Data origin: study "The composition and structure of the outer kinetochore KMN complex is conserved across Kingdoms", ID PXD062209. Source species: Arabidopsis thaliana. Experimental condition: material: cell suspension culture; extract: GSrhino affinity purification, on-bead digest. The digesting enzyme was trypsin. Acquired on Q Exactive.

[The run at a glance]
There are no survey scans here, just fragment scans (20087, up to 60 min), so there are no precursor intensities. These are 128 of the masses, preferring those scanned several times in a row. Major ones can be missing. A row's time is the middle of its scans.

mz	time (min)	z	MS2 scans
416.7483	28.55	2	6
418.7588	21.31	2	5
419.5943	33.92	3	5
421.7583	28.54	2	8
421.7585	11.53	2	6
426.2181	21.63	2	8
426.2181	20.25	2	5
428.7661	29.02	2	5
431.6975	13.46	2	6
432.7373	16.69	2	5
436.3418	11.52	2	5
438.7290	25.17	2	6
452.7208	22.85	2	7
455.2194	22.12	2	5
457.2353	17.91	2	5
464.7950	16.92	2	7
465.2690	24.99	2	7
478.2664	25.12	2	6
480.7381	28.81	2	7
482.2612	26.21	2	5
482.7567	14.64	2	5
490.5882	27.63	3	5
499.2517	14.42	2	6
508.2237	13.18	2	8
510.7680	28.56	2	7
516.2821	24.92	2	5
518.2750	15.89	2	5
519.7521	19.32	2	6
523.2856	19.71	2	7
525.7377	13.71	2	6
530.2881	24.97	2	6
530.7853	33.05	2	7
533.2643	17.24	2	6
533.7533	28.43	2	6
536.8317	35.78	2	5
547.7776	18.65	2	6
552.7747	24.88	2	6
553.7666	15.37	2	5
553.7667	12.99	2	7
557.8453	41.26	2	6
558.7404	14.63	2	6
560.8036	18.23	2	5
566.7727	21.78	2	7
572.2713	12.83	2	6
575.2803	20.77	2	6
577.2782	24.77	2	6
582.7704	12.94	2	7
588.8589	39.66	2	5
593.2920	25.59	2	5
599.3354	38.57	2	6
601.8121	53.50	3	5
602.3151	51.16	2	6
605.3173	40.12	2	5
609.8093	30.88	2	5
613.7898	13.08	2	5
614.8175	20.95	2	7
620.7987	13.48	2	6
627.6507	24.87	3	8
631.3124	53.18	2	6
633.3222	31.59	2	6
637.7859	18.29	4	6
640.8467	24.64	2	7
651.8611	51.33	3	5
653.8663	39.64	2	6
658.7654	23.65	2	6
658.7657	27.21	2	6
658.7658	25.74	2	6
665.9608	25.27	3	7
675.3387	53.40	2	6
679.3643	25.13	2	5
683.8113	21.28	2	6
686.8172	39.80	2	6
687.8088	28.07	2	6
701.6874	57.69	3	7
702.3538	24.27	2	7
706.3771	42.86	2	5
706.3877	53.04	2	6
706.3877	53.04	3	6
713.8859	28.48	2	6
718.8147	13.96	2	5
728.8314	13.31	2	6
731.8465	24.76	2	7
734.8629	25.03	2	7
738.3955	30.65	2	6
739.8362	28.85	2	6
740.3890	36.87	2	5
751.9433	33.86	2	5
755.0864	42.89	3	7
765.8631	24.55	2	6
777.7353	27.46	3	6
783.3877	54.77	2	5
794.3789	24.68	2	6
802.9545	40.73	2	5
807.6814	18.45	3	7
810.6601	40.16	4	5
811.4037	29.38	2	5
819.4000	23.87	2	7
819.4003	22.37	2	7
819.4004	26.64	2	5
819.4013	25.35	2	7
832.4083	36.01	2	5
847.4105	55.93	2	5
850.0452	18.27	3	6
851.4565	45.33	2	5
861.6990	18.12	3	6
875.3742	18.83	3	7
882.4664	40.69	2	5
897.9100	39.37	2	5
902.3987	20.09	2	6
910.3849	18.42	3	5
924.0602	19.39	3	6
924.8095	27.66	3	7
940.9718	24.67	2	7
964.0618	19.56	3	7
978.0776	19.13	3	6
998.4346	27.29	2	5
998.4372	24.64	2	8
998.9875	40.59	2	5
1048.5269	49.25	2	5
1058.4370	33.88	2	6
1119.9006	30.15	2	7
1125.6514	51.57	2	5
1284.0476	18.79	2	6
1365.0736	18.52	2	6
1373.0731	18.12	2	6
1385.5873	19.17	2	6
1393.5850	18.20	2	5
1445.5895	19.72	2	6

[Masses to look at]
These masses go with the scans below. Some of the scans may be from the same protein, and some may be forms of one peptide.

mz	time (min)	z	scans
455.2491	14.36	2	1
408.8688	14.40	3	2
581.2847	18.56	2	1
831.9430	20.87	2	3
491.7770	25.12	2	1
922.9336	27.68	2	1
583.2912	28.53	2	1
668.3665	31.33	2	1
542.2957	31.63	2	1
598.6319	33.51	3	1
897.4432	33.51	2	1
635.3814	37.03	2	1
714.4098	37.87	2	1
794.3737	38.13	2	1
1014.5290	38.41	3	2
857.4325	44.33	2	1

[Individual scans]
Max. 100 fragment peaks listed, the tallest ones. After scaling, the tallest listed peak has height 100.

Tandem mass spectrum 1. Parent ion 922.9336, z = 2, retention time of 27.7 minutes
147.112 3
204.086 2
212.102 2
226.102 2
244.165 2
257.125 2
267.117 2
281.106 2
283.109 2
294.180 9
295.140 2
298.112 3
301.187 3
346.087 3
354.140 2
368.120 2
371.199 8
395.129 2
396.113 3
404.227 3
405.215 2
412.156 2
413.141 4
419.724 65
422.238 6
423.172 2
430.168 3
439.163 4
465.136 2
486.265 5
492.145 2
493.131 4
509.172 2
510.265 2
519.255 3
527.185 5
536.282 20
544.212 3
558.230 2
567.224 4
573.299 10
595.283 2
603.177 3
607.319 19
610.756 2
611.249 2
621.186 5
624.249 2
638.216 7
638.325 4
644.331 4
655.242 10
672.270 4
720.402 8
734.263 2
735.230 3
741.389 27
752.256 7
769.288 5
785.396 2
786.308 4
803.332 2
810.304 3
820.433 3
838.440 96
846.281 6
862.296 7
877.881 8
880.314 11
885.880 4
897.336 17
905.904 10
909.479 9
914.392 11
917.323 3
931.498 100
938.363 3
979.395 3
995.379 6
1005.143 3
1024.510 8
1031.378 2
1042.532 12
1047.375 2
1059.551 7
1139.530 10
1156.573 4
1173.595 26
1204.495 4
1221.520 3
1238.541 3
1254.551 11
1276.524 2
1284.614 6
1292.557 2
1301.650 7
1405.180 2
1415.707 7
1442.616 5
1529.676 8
Peaks accounted for: y(1)+ 147.112, internal-PN 212.102, y(2)+ 294.180, b(4)-H2O+ 298.112, y(3)-H2O+ 404.227, y(3)-NH3+ 405.215, b(5)-H2O+ 412.156, b(5)-NH3+ 413.141, y(3)+ 422.238, b(5)+ 430.168, internal-PNLAN 510.265, y(4)-NH3+ 519.255, b(6)-NH3+ 527.185, y(4)+ 536.282, b(6)+ 544.212, y(5)+ 607.319, internal-PNLANQ 638.325, b(7)-NH3+ 655.242, b(7)+ 672.270, y(6)+ 720.402, b(8)-NH3+ 769.288, b(8)+ 786.308, b(9)-NH3+ 897.336, y(8)+ 931.498, y(9)-NH3+ 1042.532, y(9)+ 1059.551, y(10)-NH3+ 1156.573, y(10)+ 1173.595, b(12)-NH3+ 1221.520, b(12)+ 1238.541, y(11)-NH3+ 1284.614, b(13)-NH3+ 1292.557, y(11)+ 1301.650, y(12)+ 1415.707
Likeliest peptide: GGSNNNQNQPNLANQFK 99%

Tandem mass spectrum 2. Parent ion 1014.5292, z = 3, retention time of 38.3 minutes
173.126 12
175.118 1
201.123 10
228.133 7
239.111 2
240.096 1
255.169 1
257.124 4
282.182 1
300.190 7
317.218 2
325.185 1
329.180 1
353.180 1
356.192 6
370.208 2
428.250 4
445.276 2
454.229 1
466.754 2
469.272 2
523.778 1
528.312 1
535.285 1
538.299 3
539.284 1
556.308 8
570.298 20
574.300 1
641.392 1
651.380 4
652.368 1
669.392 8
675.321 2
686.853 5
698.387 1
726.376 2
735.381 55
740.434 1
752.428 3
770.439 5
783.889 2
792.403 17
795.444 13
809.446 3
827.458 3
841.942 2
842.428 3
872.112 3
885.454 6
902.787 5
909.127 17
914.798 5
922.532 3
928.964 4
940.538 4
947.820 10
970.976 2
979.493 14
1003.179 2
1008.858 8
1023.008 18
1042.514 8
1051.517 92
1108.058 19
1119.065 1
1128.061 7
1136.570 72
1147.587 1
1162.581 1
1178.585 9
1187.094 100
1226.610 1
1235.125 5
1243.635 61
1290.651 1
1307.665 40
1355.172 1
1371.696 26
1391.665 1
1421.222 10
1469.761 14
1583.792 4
Peaks accounted for: a(2)+ 173.126, y(1)+ 175.118, b(2)+ 201.123, internal-VQ 228.133, internal-QQ 257.124, b(3)-H2O+ 282.182, b(3)+ 300.190, internal-TGLG 329.180, internal-VQQ 356.192, internal-QQL 370.208, b(4)+ 428.250, y(8)++ 466.754, internal-IVQQ 469.272, y(9)++ 523.778, a(5)+ 528.312, b(5)-H2O+ 538.299, b(5)-NH3+ 539.284, b(5)+ 556.308, y(5)+ 570.298, y(10)++ 574.300, a(6)+ 641.392, b(6)-H2O+ 651.380, b(6)-NH3+ 652.368, b(6)+ 669.392, internal-PPQTNH 675.321, y(12)++ 686.853, y(6)+ 698.387, y(13)-H2O++ 726.376, y(13)++ 735.381, b(7)-H2O+ 752.428, b(7)+ 770.439, y(14)-NH3++ 783.889, y(14)++ 792.403, y(7)+ 795.444, b(8)-H2O+ 809.446, b(8)+ 827.458, y(15)++ 841.942, y(16)++ 885.454, y(26)+++ 914.798, b(9)-H2O+ 922.532, y(17)++ 928.964, b(9)+ 940.538, y(27)+++ 947.820, y(18)-NH3++ 970.976, y(18)++ 979.493, prec-NH3+++ 1008.858, y(19)++ 1023.008, y(20)-H2O++ 1042.514, y(20)++ 1051.517, y(21)++ 1108.058, y(22)-NH3++ 1128.061, y(22)++ 1136.570, y(10)+ 1147.587, y(23)-NH3++ 1178.585, y(23)++ 1187.094, y(24)-NH3++ 1235.125, y(24)++ 1243.635, y(25)++ 1307.665, y(26)++ 1371.696, y(27)++ 1421.222, y(13)+ 1469.761, y(14)+ 1583.792
Likeliest peptide: SIVQQLTGLGSTSSVNPPQTNHPKPPNSR 99%

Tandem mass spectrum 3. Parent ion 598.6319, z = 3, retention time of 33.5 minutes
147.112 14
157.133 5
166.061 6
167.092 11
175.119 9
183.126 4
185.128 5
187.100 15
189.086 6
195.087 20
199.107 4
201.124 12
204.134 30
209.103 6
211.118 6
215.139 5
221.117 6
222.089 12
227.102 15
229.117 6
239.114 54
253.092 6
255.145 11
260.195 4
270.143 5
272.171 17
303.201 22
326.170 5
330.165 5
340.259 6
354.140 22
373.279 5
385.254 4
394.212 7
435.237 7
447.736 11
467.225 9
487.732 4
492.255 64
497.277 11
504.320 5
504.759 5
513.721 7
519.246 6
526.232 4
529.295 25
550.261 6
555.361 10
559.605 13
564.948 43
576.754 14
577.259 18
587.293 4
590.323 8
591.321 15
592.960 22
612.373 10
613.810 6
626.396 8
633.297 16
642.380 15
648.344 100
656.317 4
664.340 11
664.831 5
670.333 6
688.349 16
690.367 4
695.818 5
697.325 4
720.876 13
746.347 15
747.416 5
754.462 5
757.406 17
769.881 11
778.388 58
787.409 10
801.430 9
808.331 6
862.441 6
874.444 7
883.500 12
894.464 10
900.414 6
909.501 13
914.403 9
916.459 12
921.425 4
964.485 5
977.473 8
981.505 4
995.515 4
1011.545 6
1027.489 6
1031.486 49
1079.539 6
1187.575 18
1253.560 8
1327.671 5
Peaks accounted for: y(1)+ 147.112, y(2)+ 204.134, a(2)+ 211.118, b(2)+ 239.114, y(3)+ 303.201, internal-DLP 326.170, internal-DIT 330.165, b(3)+ 354.140, y(8)++ 447.736, b(4)+ 467.225, y(9)++ 504.759, b(9)++ 519.246, y(5)+ 529.295, b(5)-H2O+ 550.261, y(15)+++ 564.948, b(10)++ 576.754, b(10)++ iso1 577.259, prec-NH3+++ 592.960, y(11)++ 613.810, b(11)++ 633.297, y(6)+ 642.380, y(12)++ 664.340, b(6)-H2O+ 697.325, y(13)++ 720.876, b(13)++ 746.347, y(7)+ 757.406, y(14)-NH3++ 769.881, y(14)++ 778.388, y(8)+ 894.464, b(8)+ 900.414, y(10)+ 1079.539, y(12)+ 1327.671
Likeliest peptide: THDITFANHDLPEVGK 99%

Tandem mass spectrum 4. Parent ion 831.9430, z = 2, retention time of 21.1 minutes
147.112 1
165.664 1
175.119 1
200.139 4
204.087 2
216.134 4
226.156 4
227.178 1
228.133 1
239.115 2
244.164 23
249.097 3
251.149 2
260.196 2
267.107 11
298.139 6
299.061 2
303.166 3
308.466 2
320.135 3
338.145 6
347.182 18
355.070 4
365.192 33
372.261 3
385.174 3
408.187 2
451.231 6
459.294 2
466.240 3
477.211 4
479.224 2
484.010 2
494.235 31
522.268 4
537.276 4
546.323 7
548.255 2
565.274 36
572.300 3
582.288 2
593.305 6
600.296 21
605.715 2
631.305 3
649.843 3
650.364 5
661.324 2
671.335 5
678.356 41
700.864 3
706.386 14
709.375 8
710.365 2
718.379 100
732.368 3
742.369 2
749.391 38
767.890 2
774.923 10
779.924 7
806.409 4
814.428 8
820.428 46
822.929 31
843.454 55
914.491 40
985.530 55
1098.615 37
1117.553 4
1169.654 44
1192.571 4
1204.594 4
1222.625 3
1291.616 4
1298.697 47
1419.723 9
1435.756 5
Peaks accounted for: y(1)+ 147.112, a(2)+ 200.139, internal-SK 216.134, y(2)-H2O+ 226.156, b(2)+ 228.133, internal-HE-CO 239.115, y(2)+ 244.164, internal-HE-H2O 249.097, internal-LH 251.149, internal-HE 267.107, internal-PAE 298.139, internal-SSK 303.166, internal-HEA-H2O 320.135, internal-HEA 338.145, b(3)-H2O+ 347.182, b(3)+ 365.192, y(3)+ 372.261, internal-PAES 385.174, internal-LHEA 451.231, y(4)+ 459.294, a(4)+ 466.240, b(4)-NH3+ 477.211, b(4)+ 494.235, a(5)+ 537.276, y(5)+ 546.323, b(5)+ 565.274, internal-PAESSK 600.296, y(13)++ 649.843, a(6)+ 650.364, b(6)-NH3+ 661.324, b(6)+ 678.356, y(14)-H2O++ 709.375, b(14)++ 710.365, y(14)++ 718.379, b(7)-NH3+ 732.368, b(7)+ 749.391, y(15)++ 774.923, b(8)+ 820.428, prec-H2O++ 822.929, y(8)+ 843.454, y(9)+ 914.491, y(10)+ 985.530, y(11)+ 1098.615, b(11)+ 1117.553, y(12)+ 1169.654, b(12)+ 1204.594, b(13)+ 1291.616, y(13)+ 1298.697, b(14)+ 1419.723, y(14)+ 1435.756
Likeliest peptide: NLHEALAAPAESSKPK 99%

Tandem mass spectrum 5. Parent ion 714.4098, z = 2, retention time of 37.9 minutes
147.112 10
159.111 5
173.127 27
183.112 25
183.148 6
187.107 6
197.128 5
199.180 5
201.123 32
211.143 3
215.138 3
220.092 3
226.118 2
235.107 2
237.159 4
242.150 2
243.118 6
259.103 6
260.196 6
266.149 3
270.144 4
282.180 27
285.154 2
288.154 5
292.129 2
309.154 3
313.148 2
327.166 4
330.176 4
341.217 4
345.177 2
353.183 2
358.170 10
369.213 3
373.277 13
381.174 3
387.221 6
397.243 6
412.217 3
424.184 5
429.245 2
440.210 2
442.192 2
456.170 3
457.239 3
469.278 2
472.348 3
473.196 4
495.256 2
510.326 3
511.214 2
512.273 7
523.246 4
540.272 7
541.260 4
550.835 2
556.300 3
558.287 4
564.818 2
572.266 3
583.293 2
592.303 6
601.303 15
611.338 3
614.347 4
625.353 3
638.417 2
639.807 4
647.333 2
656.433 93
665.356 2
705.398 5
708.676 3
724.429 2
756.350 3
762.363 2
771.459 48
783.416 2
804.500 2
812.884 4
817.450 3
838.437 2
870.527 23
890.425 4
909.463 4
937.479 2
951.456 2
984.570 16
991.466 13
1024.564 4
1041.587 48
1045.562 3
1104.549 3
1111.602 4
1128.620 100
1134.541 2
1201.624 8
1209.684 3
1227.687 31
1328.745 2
Peaks accounted for: y(1)+ 147.112, internal-VS-CO 159.111, a(2)+ 173.127, b(2)-H2O+ 183.112, internal-VS 187.107, b(2)+ 201.123, internal-SGN 259.103, y(2)+ 260.196, internal-TVS-H2O 270.144, b(3)-H2O+ 282.180, internal-TVS 288.154, internal-TVSG 345.177, internal-VSGN 358.170, b(4)-H2O+ 369.213, y(3)+ 373.277, b(4)+ 387.221, internal-PSVL 397.243, y(4)+ 472.348, internal-PSVLI 510.326, b(6)-H2O+ 540.272, b(6)-NH3+ 541.260, y(11)-NH3++ 556.300, b(6)+ 558.287, y(11)++ 564.818, y(12)++ 614.347, y(6)-H2O+ 638.417, y(6)+ 656.433, prec-H2O++ 705.398, y(7)+ 771.459, y(8)+ 870.527, y(9)+ 984.570, y(10)-NH3+ 1024.564, y(10)+ 1041.587, y(11)-NH3+ 1111.602, y(11)+ 1128.620, y(12)-H2O+ 1209.684, y(12)+ 1227.687, y(13)+ 1328.745
Likeliest peptide: VTVSGNVDPSVLIK 99%

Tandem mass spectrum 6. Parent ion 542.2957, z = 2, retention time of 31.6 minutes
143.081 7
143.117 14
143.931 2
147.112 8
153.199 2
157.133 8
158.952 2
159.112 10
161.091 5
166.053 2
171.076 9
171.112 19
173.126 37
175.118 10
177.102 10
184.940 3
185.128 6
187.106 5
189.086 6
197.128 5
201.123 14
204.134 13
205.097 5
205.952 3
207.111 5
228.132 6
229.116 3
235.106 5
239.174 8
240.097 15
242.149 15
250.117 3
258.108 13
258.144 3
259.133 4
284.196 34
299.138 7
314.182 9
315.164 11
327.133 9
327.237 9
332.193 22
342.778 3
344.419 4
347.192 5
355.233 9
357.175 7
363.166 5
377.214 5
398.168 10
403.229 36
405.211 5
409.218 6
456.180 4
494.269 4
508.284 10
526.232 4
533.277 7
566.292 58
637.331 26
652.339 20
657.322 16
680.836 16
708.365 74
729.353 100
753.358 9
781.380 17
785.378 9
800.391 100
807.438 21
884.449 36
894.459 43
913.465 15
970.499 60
Peaks accounted for: a(2)+ 143.117, y(1)+ 147.112, internal-LA-CO 157.133, b(2)+ 171.112, internal-LA 185.128, y(2)-NH3+ 187.106, y(2)+ 204.134, internal-AY-CO 207.111, internal-AY 235.106, internal-GLA 242.149, b(3)+ 284.196, internal-YY-CO 299.138, y(3)-H2O+ 314.182, y(3)-NH3+ 315.164, internal-YY 327.133, a(4)+ 327.237, y(3)+ 332.193, b(4)+ 355.233, internal-YAQ 363.166, internal-AYY 398.168, y(4)+ 403.229, internal-GLAY 405.211, internal-YYAQ 526.232, y(5)+ 566.292, y(6)+ 729.353, y(7)+ 800.391, y(9)+ 970.499
Likeliest peptide: LGLAYYAQGK 99%

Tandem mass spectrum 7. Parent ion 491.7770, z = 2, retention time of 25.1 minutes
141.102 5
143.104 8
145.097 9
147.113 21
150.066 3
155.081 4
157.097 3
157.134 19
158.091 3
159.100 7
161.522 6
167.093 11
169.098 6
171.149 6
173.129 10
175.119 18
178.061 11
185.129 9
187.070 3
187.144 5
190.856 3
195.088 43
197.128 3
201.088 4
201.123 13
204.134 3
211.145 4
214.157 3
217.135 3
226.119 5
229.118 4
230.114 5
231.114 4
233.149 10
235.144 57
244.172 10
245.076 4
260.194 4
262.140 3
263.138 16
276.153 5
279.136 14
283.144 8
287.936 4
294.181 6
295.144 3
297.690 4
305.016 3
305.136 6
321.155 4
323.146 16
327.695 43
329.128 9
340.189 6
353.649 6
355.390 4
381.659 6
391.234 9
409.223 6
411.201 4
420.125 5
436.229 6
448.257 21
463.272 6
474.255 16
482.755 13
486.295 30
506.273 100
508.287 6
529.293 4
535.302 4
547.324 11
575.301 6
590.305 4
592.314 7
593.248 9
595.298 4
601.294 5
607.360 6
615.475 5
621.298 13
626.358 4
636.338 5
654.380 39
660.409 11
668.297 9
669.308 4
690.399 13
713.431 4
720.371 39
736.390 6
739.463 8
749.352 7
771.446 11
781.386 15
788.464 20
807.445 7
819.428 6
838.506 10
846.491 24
Peaks accounted for: y(1)+ 147.113, a(2)+ 167.093, b(2)+ 195.088, y(2)+ 294.181, b(3)-H2O+ 305.136, b(3)+ 323.146, y(3)+ 391.234, b(4)+ 436.229, y(4)+ 448.257, y(8)++ 463.272, b(5)+ 535.302, y(5)+ 547.324, b(6)-NH3+ 575.301, b(6)+ 592.314, y(6)+ 660.409, y(7)-NH3+ 771.446, y(7)+ 788.464
Likeliest peptide: GHQLVGPFK 99%

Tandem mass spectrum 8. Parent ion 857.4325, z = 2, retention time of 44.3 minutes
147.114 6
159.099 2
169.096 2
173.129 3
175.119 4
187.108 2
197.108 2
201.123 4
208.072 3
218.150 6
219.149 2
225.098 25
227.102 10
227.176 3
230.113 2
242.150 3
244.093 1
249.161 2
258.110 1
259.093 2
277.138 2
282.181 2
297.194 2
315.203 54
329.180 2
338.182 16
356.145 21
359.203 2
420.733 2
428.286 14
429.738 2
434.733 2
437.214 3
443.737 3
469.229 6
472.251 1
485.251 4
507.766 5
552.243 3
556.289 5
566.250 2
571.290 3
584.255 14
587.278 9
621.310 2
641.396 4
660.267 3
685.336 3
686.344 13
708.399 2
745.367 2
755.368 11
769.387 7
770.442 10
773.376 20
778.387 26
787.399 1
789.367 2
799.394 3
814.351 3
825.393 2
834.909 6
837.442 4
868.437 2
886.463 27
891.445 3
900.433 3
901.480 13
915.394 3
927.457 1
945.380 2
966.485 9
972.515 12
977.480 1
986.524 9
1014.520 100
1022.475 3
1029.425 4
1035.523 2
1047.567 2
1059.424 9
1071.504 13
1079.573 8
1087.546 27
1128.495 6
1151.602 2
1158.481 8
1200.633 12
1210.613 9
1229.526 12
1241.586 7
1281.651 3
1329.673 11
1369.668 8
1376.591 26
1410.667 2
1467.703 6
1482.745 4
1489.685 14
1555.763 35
Peaks accounted for: y(1)+ 175.119, a(2)+ 219.149, y(6)+ 708.399, y(14)-NH3++ 799.394, y(7)+ 837.442, y(8)+ 966.485, y(9)+ 1079.573, y(10)+ 1210.613, y(11)+ 1281.651, y(12)+ 1410.667, y(13)+ 1467.703
Likeliest peptide: VFGEAMLEETGYVIR 90%

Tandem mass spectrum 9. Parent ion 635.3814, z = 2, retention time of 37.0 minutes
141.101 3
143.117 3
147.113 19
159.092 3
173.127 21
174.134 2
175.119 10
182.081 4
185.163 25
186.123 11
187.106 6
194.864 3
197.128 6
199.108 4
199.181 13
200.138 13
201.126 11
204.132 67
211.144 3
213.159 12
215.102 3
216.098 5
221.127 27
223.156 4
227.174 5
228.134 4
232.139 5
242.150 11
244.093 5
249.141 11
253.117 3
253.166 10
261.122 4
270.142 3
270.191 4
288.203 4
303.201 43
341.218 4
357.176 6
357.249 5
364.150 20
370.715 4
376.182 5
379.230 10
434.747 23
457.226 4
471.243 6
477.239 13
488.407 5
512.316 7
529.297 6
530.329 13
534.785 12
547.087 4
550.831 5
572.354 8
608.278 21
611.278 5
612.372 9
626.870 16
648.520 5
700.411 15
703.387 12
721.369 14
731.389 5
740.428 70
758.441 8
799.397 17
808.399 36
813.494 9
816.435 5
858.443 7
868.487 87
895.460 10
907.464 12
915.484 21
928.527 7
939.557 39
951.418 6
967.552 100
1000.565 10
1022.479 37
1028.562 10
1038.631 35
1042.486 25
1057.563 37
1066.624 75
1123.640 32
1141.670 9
Peaks accounted for: y(1)+ 147.113, y(2)-H2O+ 186.123, y(2)-NH3+ 187.106, internal-QV-CO 200.138, y(2)+ 204.132, internal-DQ-CO 216.098, internal-QV 228.134, internal-DQ 244.093, b(2)-NH3+ 253.166, b(2)+ 270.191, y(3)+ 303.201, internal-LDQ 357.176, b(6)++ 370.715, b(7)++ 434.747, internal-LELD 471.243, b(4)+ 512.316, y(5)+ 530.329, prec-NH3++ 626.870, b(6)+ 740.428, y(7)+ 758.441, b(7)+ 868.487, a(8)+ 939.557, b(8)+ 967.552, y(9)+ 1000.565, a(9)+ 1038.631, b(9)+ 1066.624, b(10)+ 1123.640
Likeliest peptide: IRLELDQVVGK 99%

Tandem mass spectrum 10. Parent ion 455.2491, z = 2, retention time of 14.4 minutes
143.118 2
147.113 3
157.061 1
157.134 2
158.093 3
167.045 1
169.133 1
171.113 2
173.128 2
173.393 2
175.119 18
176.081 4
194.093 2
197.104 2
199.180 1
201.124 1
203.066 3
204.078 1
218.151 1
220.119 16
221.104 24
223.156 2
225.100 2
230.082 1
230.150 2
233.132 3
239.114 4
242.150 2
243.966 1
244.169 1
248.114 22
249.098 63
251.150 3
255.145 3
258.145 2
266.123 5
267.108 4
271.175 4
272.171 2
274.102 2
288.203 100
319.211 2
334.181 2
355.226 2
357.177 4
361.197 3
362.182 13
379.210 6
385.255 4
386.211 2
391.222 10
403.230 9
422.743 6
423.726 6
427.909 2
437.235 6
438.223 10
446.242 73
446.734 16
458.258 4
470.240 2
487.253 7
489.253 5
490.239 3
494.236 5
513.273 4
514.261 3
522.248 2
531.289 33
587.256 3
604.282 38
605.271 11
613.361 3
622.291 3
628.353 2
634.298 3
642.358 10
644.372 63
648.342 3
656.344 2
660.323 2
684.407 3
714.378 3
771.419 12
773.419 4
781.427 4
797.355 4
Peaks accounted for: y(1)-NH3+ 158.093, y(1)+ 175.119, internal-HL-CO 223.156, internal-LQ 242.150, b(2)-H2O+ 248.114, b(2)-NH3+ 249.098, internal-HL 251.150, b(2)+ 266.123, y(2)-NH3+ 271.175, y(2)+ 288.203, internal-LQD 357.177, b(3)-H2O+ 361.197, b(3)-NH3+ 362.182, b(3)+ 379.210, y(6)++ 391.222, y(3)+ 403.230, prec-H2O++ 446.242, prec-NH3++ 446.734, b(4)-H2O+ 489.253, b(4)-NH3+ 490.239, internal-HLQD 494.236, y(4)-H2O+ 513.273, y(4)-NH3+ 514.261, y(4)+ 531.289, b(5)-H2O+ 604.282, b(5)-NH3+ 605.271, b(5)+ 622.291, y(5)+ 644.372, y(6)+ 781.427
Likeliest peptide: QHLQDLR 99%

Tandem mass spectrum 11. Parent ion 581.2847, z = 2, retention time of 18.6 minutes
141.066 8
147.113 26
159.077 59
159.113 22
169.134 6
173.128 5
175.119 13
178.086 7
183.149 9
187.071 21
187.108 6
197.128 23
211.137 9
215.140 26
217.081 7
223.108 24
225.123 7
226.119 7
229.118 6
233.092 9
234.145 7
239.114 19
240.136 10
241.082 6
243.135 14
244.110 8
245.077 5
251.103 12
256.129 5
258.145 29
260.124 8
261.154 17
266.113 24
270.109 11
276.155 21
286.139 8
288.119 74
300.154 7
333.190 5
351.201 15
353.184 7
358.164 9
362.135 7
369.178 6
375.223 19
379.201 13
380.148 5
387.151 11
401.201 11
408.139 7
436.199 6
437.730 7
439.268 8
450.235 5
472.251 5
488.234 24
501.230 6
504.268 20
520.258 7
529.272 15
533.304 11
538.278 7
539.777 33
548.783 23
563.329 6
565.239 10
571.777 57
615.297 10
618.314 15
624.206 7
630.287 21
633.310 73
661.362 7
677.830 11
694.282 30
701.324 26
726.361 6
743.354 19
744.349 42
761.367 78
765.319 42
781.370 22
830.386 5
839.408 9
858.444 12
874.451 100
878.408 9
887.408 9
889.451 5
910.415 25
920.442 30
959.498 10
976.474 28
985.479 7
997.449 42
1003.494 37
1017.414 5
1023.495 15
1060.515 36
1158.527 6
Peaks accounted for: b(2)-H2O+ 141.066, y(1)+ 147.113, b(2)+ 159.077, internal-GE 187.071, internal-EV 229.118, y(2)-H2O+ 258.145, a(3)+ 260.124, b(3)-H2O+ 270.109, y(2)+ 276.155, b(3)+ 288.119, internal-GEL 300.154, y(3)+ 375.223, internal-QEE 387.151, b(4)+ 401.201, y(7)++ 437.730, y(4)+ 504.268, y(5)-H2O+ 615.297, y(5)+ 633.310, y(6)-H2O+ 743.354, y(6)+ 761.367, y(7)+ 874.451, y(8)-H2O+ 985.479, b(9)-H2O+ 997.449, y(8)+ 1003.494, y(9)+ 1060.515
Likeliest peptide: TGELQEEVEK 99%
Apparently also in the isolation window: ELSGDQSLTGR/2 at m/z 581.79, with y(1)+ 175.119, b(2)+ 243.135, y(3)+ 333.190, y(5)+ 533.304, y(6)+ 661.362, b(8)+ 830.386, y(9)+ 920.442

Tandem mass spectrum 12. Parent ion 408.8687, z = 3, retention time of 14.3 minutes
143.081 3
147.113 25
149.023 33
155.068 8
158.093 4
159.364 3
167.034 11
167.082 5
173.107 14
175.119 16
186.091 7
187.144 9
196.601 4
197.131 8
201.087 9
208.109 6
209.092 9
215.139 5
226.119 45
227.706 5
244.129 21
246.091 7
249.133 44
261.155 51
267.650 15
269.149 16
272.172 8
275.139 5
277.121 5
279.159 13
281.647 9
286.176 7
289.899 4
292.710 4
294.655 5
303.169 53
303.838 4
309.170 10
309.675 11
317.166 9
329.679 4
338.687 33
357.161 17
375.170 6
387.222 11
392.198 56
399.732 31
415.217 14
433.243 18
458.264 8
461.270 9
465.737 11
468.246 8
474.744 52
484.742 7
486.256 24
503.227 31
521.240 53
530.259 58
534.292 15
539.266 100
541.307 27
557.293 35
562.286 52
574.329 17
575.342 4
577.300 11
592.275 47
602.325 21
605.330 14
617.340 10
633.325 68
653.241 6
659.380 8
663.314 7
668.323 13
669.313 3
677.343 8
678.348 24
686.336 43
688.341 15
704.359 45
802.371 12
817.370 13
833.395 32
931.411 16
Peaks accounted for: none made
Likeliest peptide: unassigned

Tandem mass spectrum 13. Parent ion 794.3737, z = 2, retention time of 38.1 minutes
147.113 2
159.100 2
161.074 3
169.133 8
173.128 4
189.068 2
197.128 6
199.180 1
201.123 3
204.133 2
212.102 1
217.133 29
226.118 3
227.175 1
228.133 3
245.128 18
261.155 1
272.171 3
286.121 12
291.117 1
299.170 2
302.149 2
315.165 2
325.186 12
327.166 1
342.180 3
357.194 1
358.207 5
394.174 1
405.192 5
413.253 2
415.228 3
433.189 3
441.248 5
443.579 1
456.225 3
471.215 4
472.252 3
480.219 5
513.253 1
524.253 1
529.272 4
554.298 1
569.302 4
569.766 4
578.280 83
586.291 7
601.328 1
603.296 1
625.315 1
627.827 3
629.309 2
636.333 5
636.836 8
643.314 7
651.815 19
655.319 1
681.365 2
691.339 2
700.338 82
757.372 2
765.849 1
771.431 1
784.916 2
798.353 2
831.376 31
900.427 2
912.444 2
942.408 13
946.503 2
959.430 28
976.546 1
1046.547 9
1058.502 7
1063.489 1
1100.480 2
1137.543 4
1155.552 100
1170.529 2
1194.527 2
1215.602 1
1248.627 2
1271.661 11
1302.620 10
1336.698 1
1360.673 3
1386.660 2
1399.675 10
Peaks accounted for: y(1)+ 147.113, a(2)+ 161.074, internal-PV-CO 169.133, b(2)+ 189.068, internal-PV 197.128, y(2)+ 204.133, internal-GGP 212.102, internal-PF-CO 217.133, internal-VQ 228.133, internal-PF 245.128, y(3)+ 261.155, b(3)+ 286.121, internal-PVQ 325.186, internal-PFP 342.180, y(4)+ 358.207, a(4)+ 405.192, y(5)+ 415.228, b(4)+ 433.189, internal-PFPV 441.248, internal-PVQM 456.225, y(6)+ 472.252, y(12)++ 480.219, y(7)+ 529.272, y(14)-NH3++ 569.766, y(14)++ 578.280, y(8)+ 586.291, b(6)+ 629.309, y(9)+ 643.314, y(15)++ 651.815, y(10)+ 700.338, b(7)+ 757.372, y(11)+ 831.376, y(12)-NH3+ 942.408, y(12)+ 959.430, y(13)+ 1058.502, y(14)+ 1155.552, y(15)+ 1302.620, y(16)+ 1399.675
Likeliest peptide: GMPFPVQMGGGGGGPGGK 99%

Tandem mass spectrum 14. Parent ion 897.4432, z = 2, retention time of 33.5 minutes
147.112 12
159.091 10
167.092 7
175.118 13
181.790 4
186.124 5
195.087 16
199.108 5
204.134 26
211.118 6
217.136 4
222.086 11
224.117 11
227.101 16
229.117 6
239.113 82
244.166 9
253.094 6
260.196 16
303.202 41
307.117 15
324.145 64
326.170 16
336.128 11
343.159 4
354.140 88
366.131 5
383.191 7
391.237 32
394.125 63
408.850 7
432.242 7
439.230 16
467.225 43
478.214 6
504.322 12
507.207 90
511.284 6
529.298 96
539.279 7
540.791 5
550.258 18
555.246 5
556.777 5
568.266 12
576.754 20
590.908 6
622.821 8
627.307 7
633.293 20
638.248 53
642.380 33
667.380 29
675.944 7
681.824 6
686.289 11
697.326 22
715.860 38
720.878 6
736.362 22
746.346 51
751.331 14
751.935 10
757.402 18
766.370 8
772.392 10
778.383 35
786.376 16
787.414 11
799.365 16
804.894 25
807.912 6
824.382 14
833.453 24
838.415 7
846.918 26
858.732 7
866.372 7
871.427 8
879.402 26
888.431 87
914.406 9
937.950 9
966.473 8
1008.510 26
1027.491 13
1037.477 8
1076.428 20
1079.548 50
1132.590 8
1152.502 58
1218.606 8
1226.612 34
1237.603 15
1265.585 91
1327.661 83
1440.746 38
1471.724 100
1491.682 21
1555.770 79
The same neutral mass as scan 3, at another charge and at about the same time. The peaks in common include that scan's y(3)+, y(5)+, y(6)+, y(7)+, y(10)+, y(12)+, y(13)++ and y(14)++.
Peaks accounted for: y(1)+ 147.112, y(2)-H2O+ 186.124, internal-PE-CO 199.108, y(2)+ 204.134, a(2)+ 211.118, internal-PE 227.101, internal-DI 229.117, b(2)+ 239.113, internal-HD 253.094, y(3)+ 303.202, internal-DLP 326.170, b(3)-H2O+ 336.128, b(3)+ 354.140, internal-PEVG 383.191, y(4)+ 432.242, a(4)+ 439.230, b(4)+ 467.225, y(5)-H2O+ 511.284, y(5)+ 529.298, b(5)-H2O+ 550.258, b(5)+ 568.266, b(10)++ 576.754, b(11)++ 633.293, y(6)+ 642.380, b(12)++ 681.824, b(6)-H2O+ 697.326, y(13)++ 720.878, b(13)++ 746.346, y(7)+ 757.402, y(14)++ 778.383, b(7)+ 786.376, b(15)++ 824.382, y(15)++ 846.918, prec-H2O++ 888.431, y(9)+ 1008.510, b(9)+ 1037.477, y(10)+ 1079.548, b(10)+ 1152.502, y(11)+ 1226.612, b(11)+ 1265.585, y(12)+ 1327.661, y(13)+ 1440.746, b(13)+ 1491.682, y(14)+ 1555.770
Likeliest peptide: THDITFANHDLPEVGK 99%

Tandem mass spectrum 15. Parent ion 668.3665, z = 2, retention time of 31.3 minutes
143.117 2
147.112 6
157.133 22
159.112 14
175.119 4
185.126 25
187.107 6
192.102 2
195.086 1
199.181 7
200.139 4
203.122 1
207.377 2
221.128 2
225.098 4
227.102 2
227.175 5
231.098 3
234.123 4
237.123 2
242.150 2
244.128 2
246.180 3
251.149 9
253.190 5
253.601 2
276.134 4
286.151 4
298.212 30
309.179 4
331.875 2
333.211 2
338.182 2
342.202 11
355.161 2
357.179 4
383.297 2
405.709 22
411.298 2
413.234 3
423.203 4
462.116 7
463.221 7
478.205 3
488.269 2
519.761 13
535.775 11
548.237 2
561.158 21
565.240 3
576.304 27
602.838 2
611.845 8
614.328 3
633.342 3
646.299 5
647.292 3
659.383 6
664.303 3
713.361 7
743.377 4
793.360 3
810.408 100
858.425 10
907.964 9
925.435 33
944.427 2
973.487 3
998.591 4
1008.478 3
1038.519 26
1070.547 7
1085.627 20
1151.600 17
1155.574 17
Peaks accounted for: y(1)+ 147.112, a(2)+ 157.133, internal-SV-CO 159.112, b(2)+ 185.126, internal-SV 187.107, internal-LL-CO 199.181, internal-LL 227.175, y(2)+ 246.180, b(3)+ 298.212, y(3)+ 333.211, internal-LLD 342.202, y(6)++ 357.179, a(4)+ 383.297, y(7)++ 405.709, b(4)+ 411.298, y(8)++ 463.221, internal-PHNE 478.205, y(9)++ 519.761, y(5)+ 576.304, internal-PHNESV 664.303, y(6)+ 713.361, y(7)+ 810.408, y(8)+ 925.435, y(9)+ 1038.519, y(10)+ 1151.600
Likeliest peptide: ALLLDPHNESVK 99%

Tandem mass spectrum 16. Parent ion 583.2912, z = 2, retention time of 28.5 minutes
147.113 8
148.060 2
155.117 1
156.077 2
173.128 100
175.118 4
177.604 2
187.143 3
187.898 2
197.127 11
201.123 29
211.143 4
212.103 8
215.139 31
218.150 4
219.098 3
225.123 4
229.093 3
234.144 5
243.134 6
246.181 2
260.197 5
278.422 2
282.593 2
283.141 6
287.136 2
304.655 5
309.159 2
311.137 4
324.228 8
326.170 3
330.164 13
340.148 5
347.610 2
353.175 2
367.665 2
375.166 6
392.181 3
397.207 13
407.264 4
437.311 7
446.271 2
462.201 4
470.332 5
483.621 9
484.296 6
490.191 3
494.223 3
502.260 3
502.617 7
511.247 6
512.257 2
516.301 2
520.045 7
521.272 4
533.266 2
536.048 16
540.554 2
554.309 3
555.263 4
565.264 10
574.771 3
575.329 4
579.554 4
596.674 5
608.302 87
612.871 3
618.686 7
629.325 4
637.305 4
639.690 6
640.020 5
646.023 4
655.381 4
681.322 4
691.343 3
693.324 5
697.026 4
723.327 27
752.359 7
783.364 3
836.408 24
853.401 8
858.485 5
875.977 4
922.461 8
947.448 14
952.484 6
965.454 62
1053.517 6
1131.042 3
Peaks accounted for: y(1)+ 147.113, a(2)+ 173.128, b(2)+ 201.123, internal-PN 212.103, internal-IE-H2O 225.123, y(2)+ 234.144, internal-IE 243.134, y(5)++ 304.655, internal-IDP 326.170, b(3)+ 330.164, internal-PNY 375.166, y(3)+ 397.207, internal-PNYS 462.201, internal-DPNY 490.191, y(4)-NH3+ 494.223, y(4)+ 511.247, prec-NH3++ 574.771, y(5)+ 608.302, y(6)+ 723.327, y(7)+ 836.408, y(8)-H2O+ 947.448, y(8)+ 965.454
Likeliest peptide: SIEIDPNYSK 99%
Apparently also in the isolation window: ITVTADGQFSK/2 at m/z 583.81, with b(2)+ 215.139, y(6)+ 681.322, y(7)+ 752.359, y(8)+ 853.401, y(10)+ 1053.517

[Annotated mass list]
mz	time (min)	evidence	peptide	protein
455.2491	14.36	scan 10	QHLQDLR	MED27
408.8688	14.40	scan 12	unknown	-
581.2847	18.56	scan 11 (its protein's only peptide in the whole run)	TGELQEEVEK	GRXS14 (rests on one peptide)
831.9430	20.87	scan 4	NLHEALAAPAESSKPK	MBS2
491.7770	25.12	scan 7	GHQLVGPFK	SMC1
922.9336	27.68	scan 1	GGSNNNQNQPNLANQFK	HIPP33
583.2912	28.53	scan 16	SIEIDPNYSK	TPR8
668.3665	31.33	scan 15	ALLLDPHNESVK	TPR8
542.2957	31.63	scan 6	LGLAYYAQGK	TPR8
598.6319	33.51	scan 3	THDITFANHDLPEVGK	CYP706A1
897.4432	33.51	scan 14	THDITFANHDLPEVGK	CYP706A1
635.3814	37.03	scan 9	IRLELDQVVGK	CYP706A1
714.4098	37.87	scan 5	VTVSGNVDPSVLIK	HIPP33
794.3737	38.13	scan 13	GMPFPVQMGGGGGGPGGK	HIPP33
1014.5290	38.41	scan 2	SIVQQLTGLGSTSSVNPPQTNHPKPPNSR	hypothetical protein (A0A7G2FKV9)
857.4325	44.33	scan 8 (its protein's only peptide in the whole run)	VFGEAMLEETGYVIR	hypothetical protein (A0A7G2EMC0) (rests on one peptide)

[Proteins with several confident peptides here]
- Scans 1, 5 and 13: 3 peptides of Heavy metal-associated isoprenylated plant protein 33 (HIPP33, F4JZL7). These scans cover residues 49-62, 79-95 and 305-322 of its 587 residues.
- Scans 3, 9 and 14: 2 peptides of Cytochrome P450, family 706, subfamily A, polypeptide 1 (CYP706A1, F4JLY4). These scans cover residues 144-159 and 381-391 of its 557 residues.
- Scans 6, 15 and 16: 3 peptides of Tetratricopeptide repeat (TPR)-like superfamily protein (TPR8, F4JG03). These scans cover residues 235-244, 249-258 and 270-281 of its 427 residues.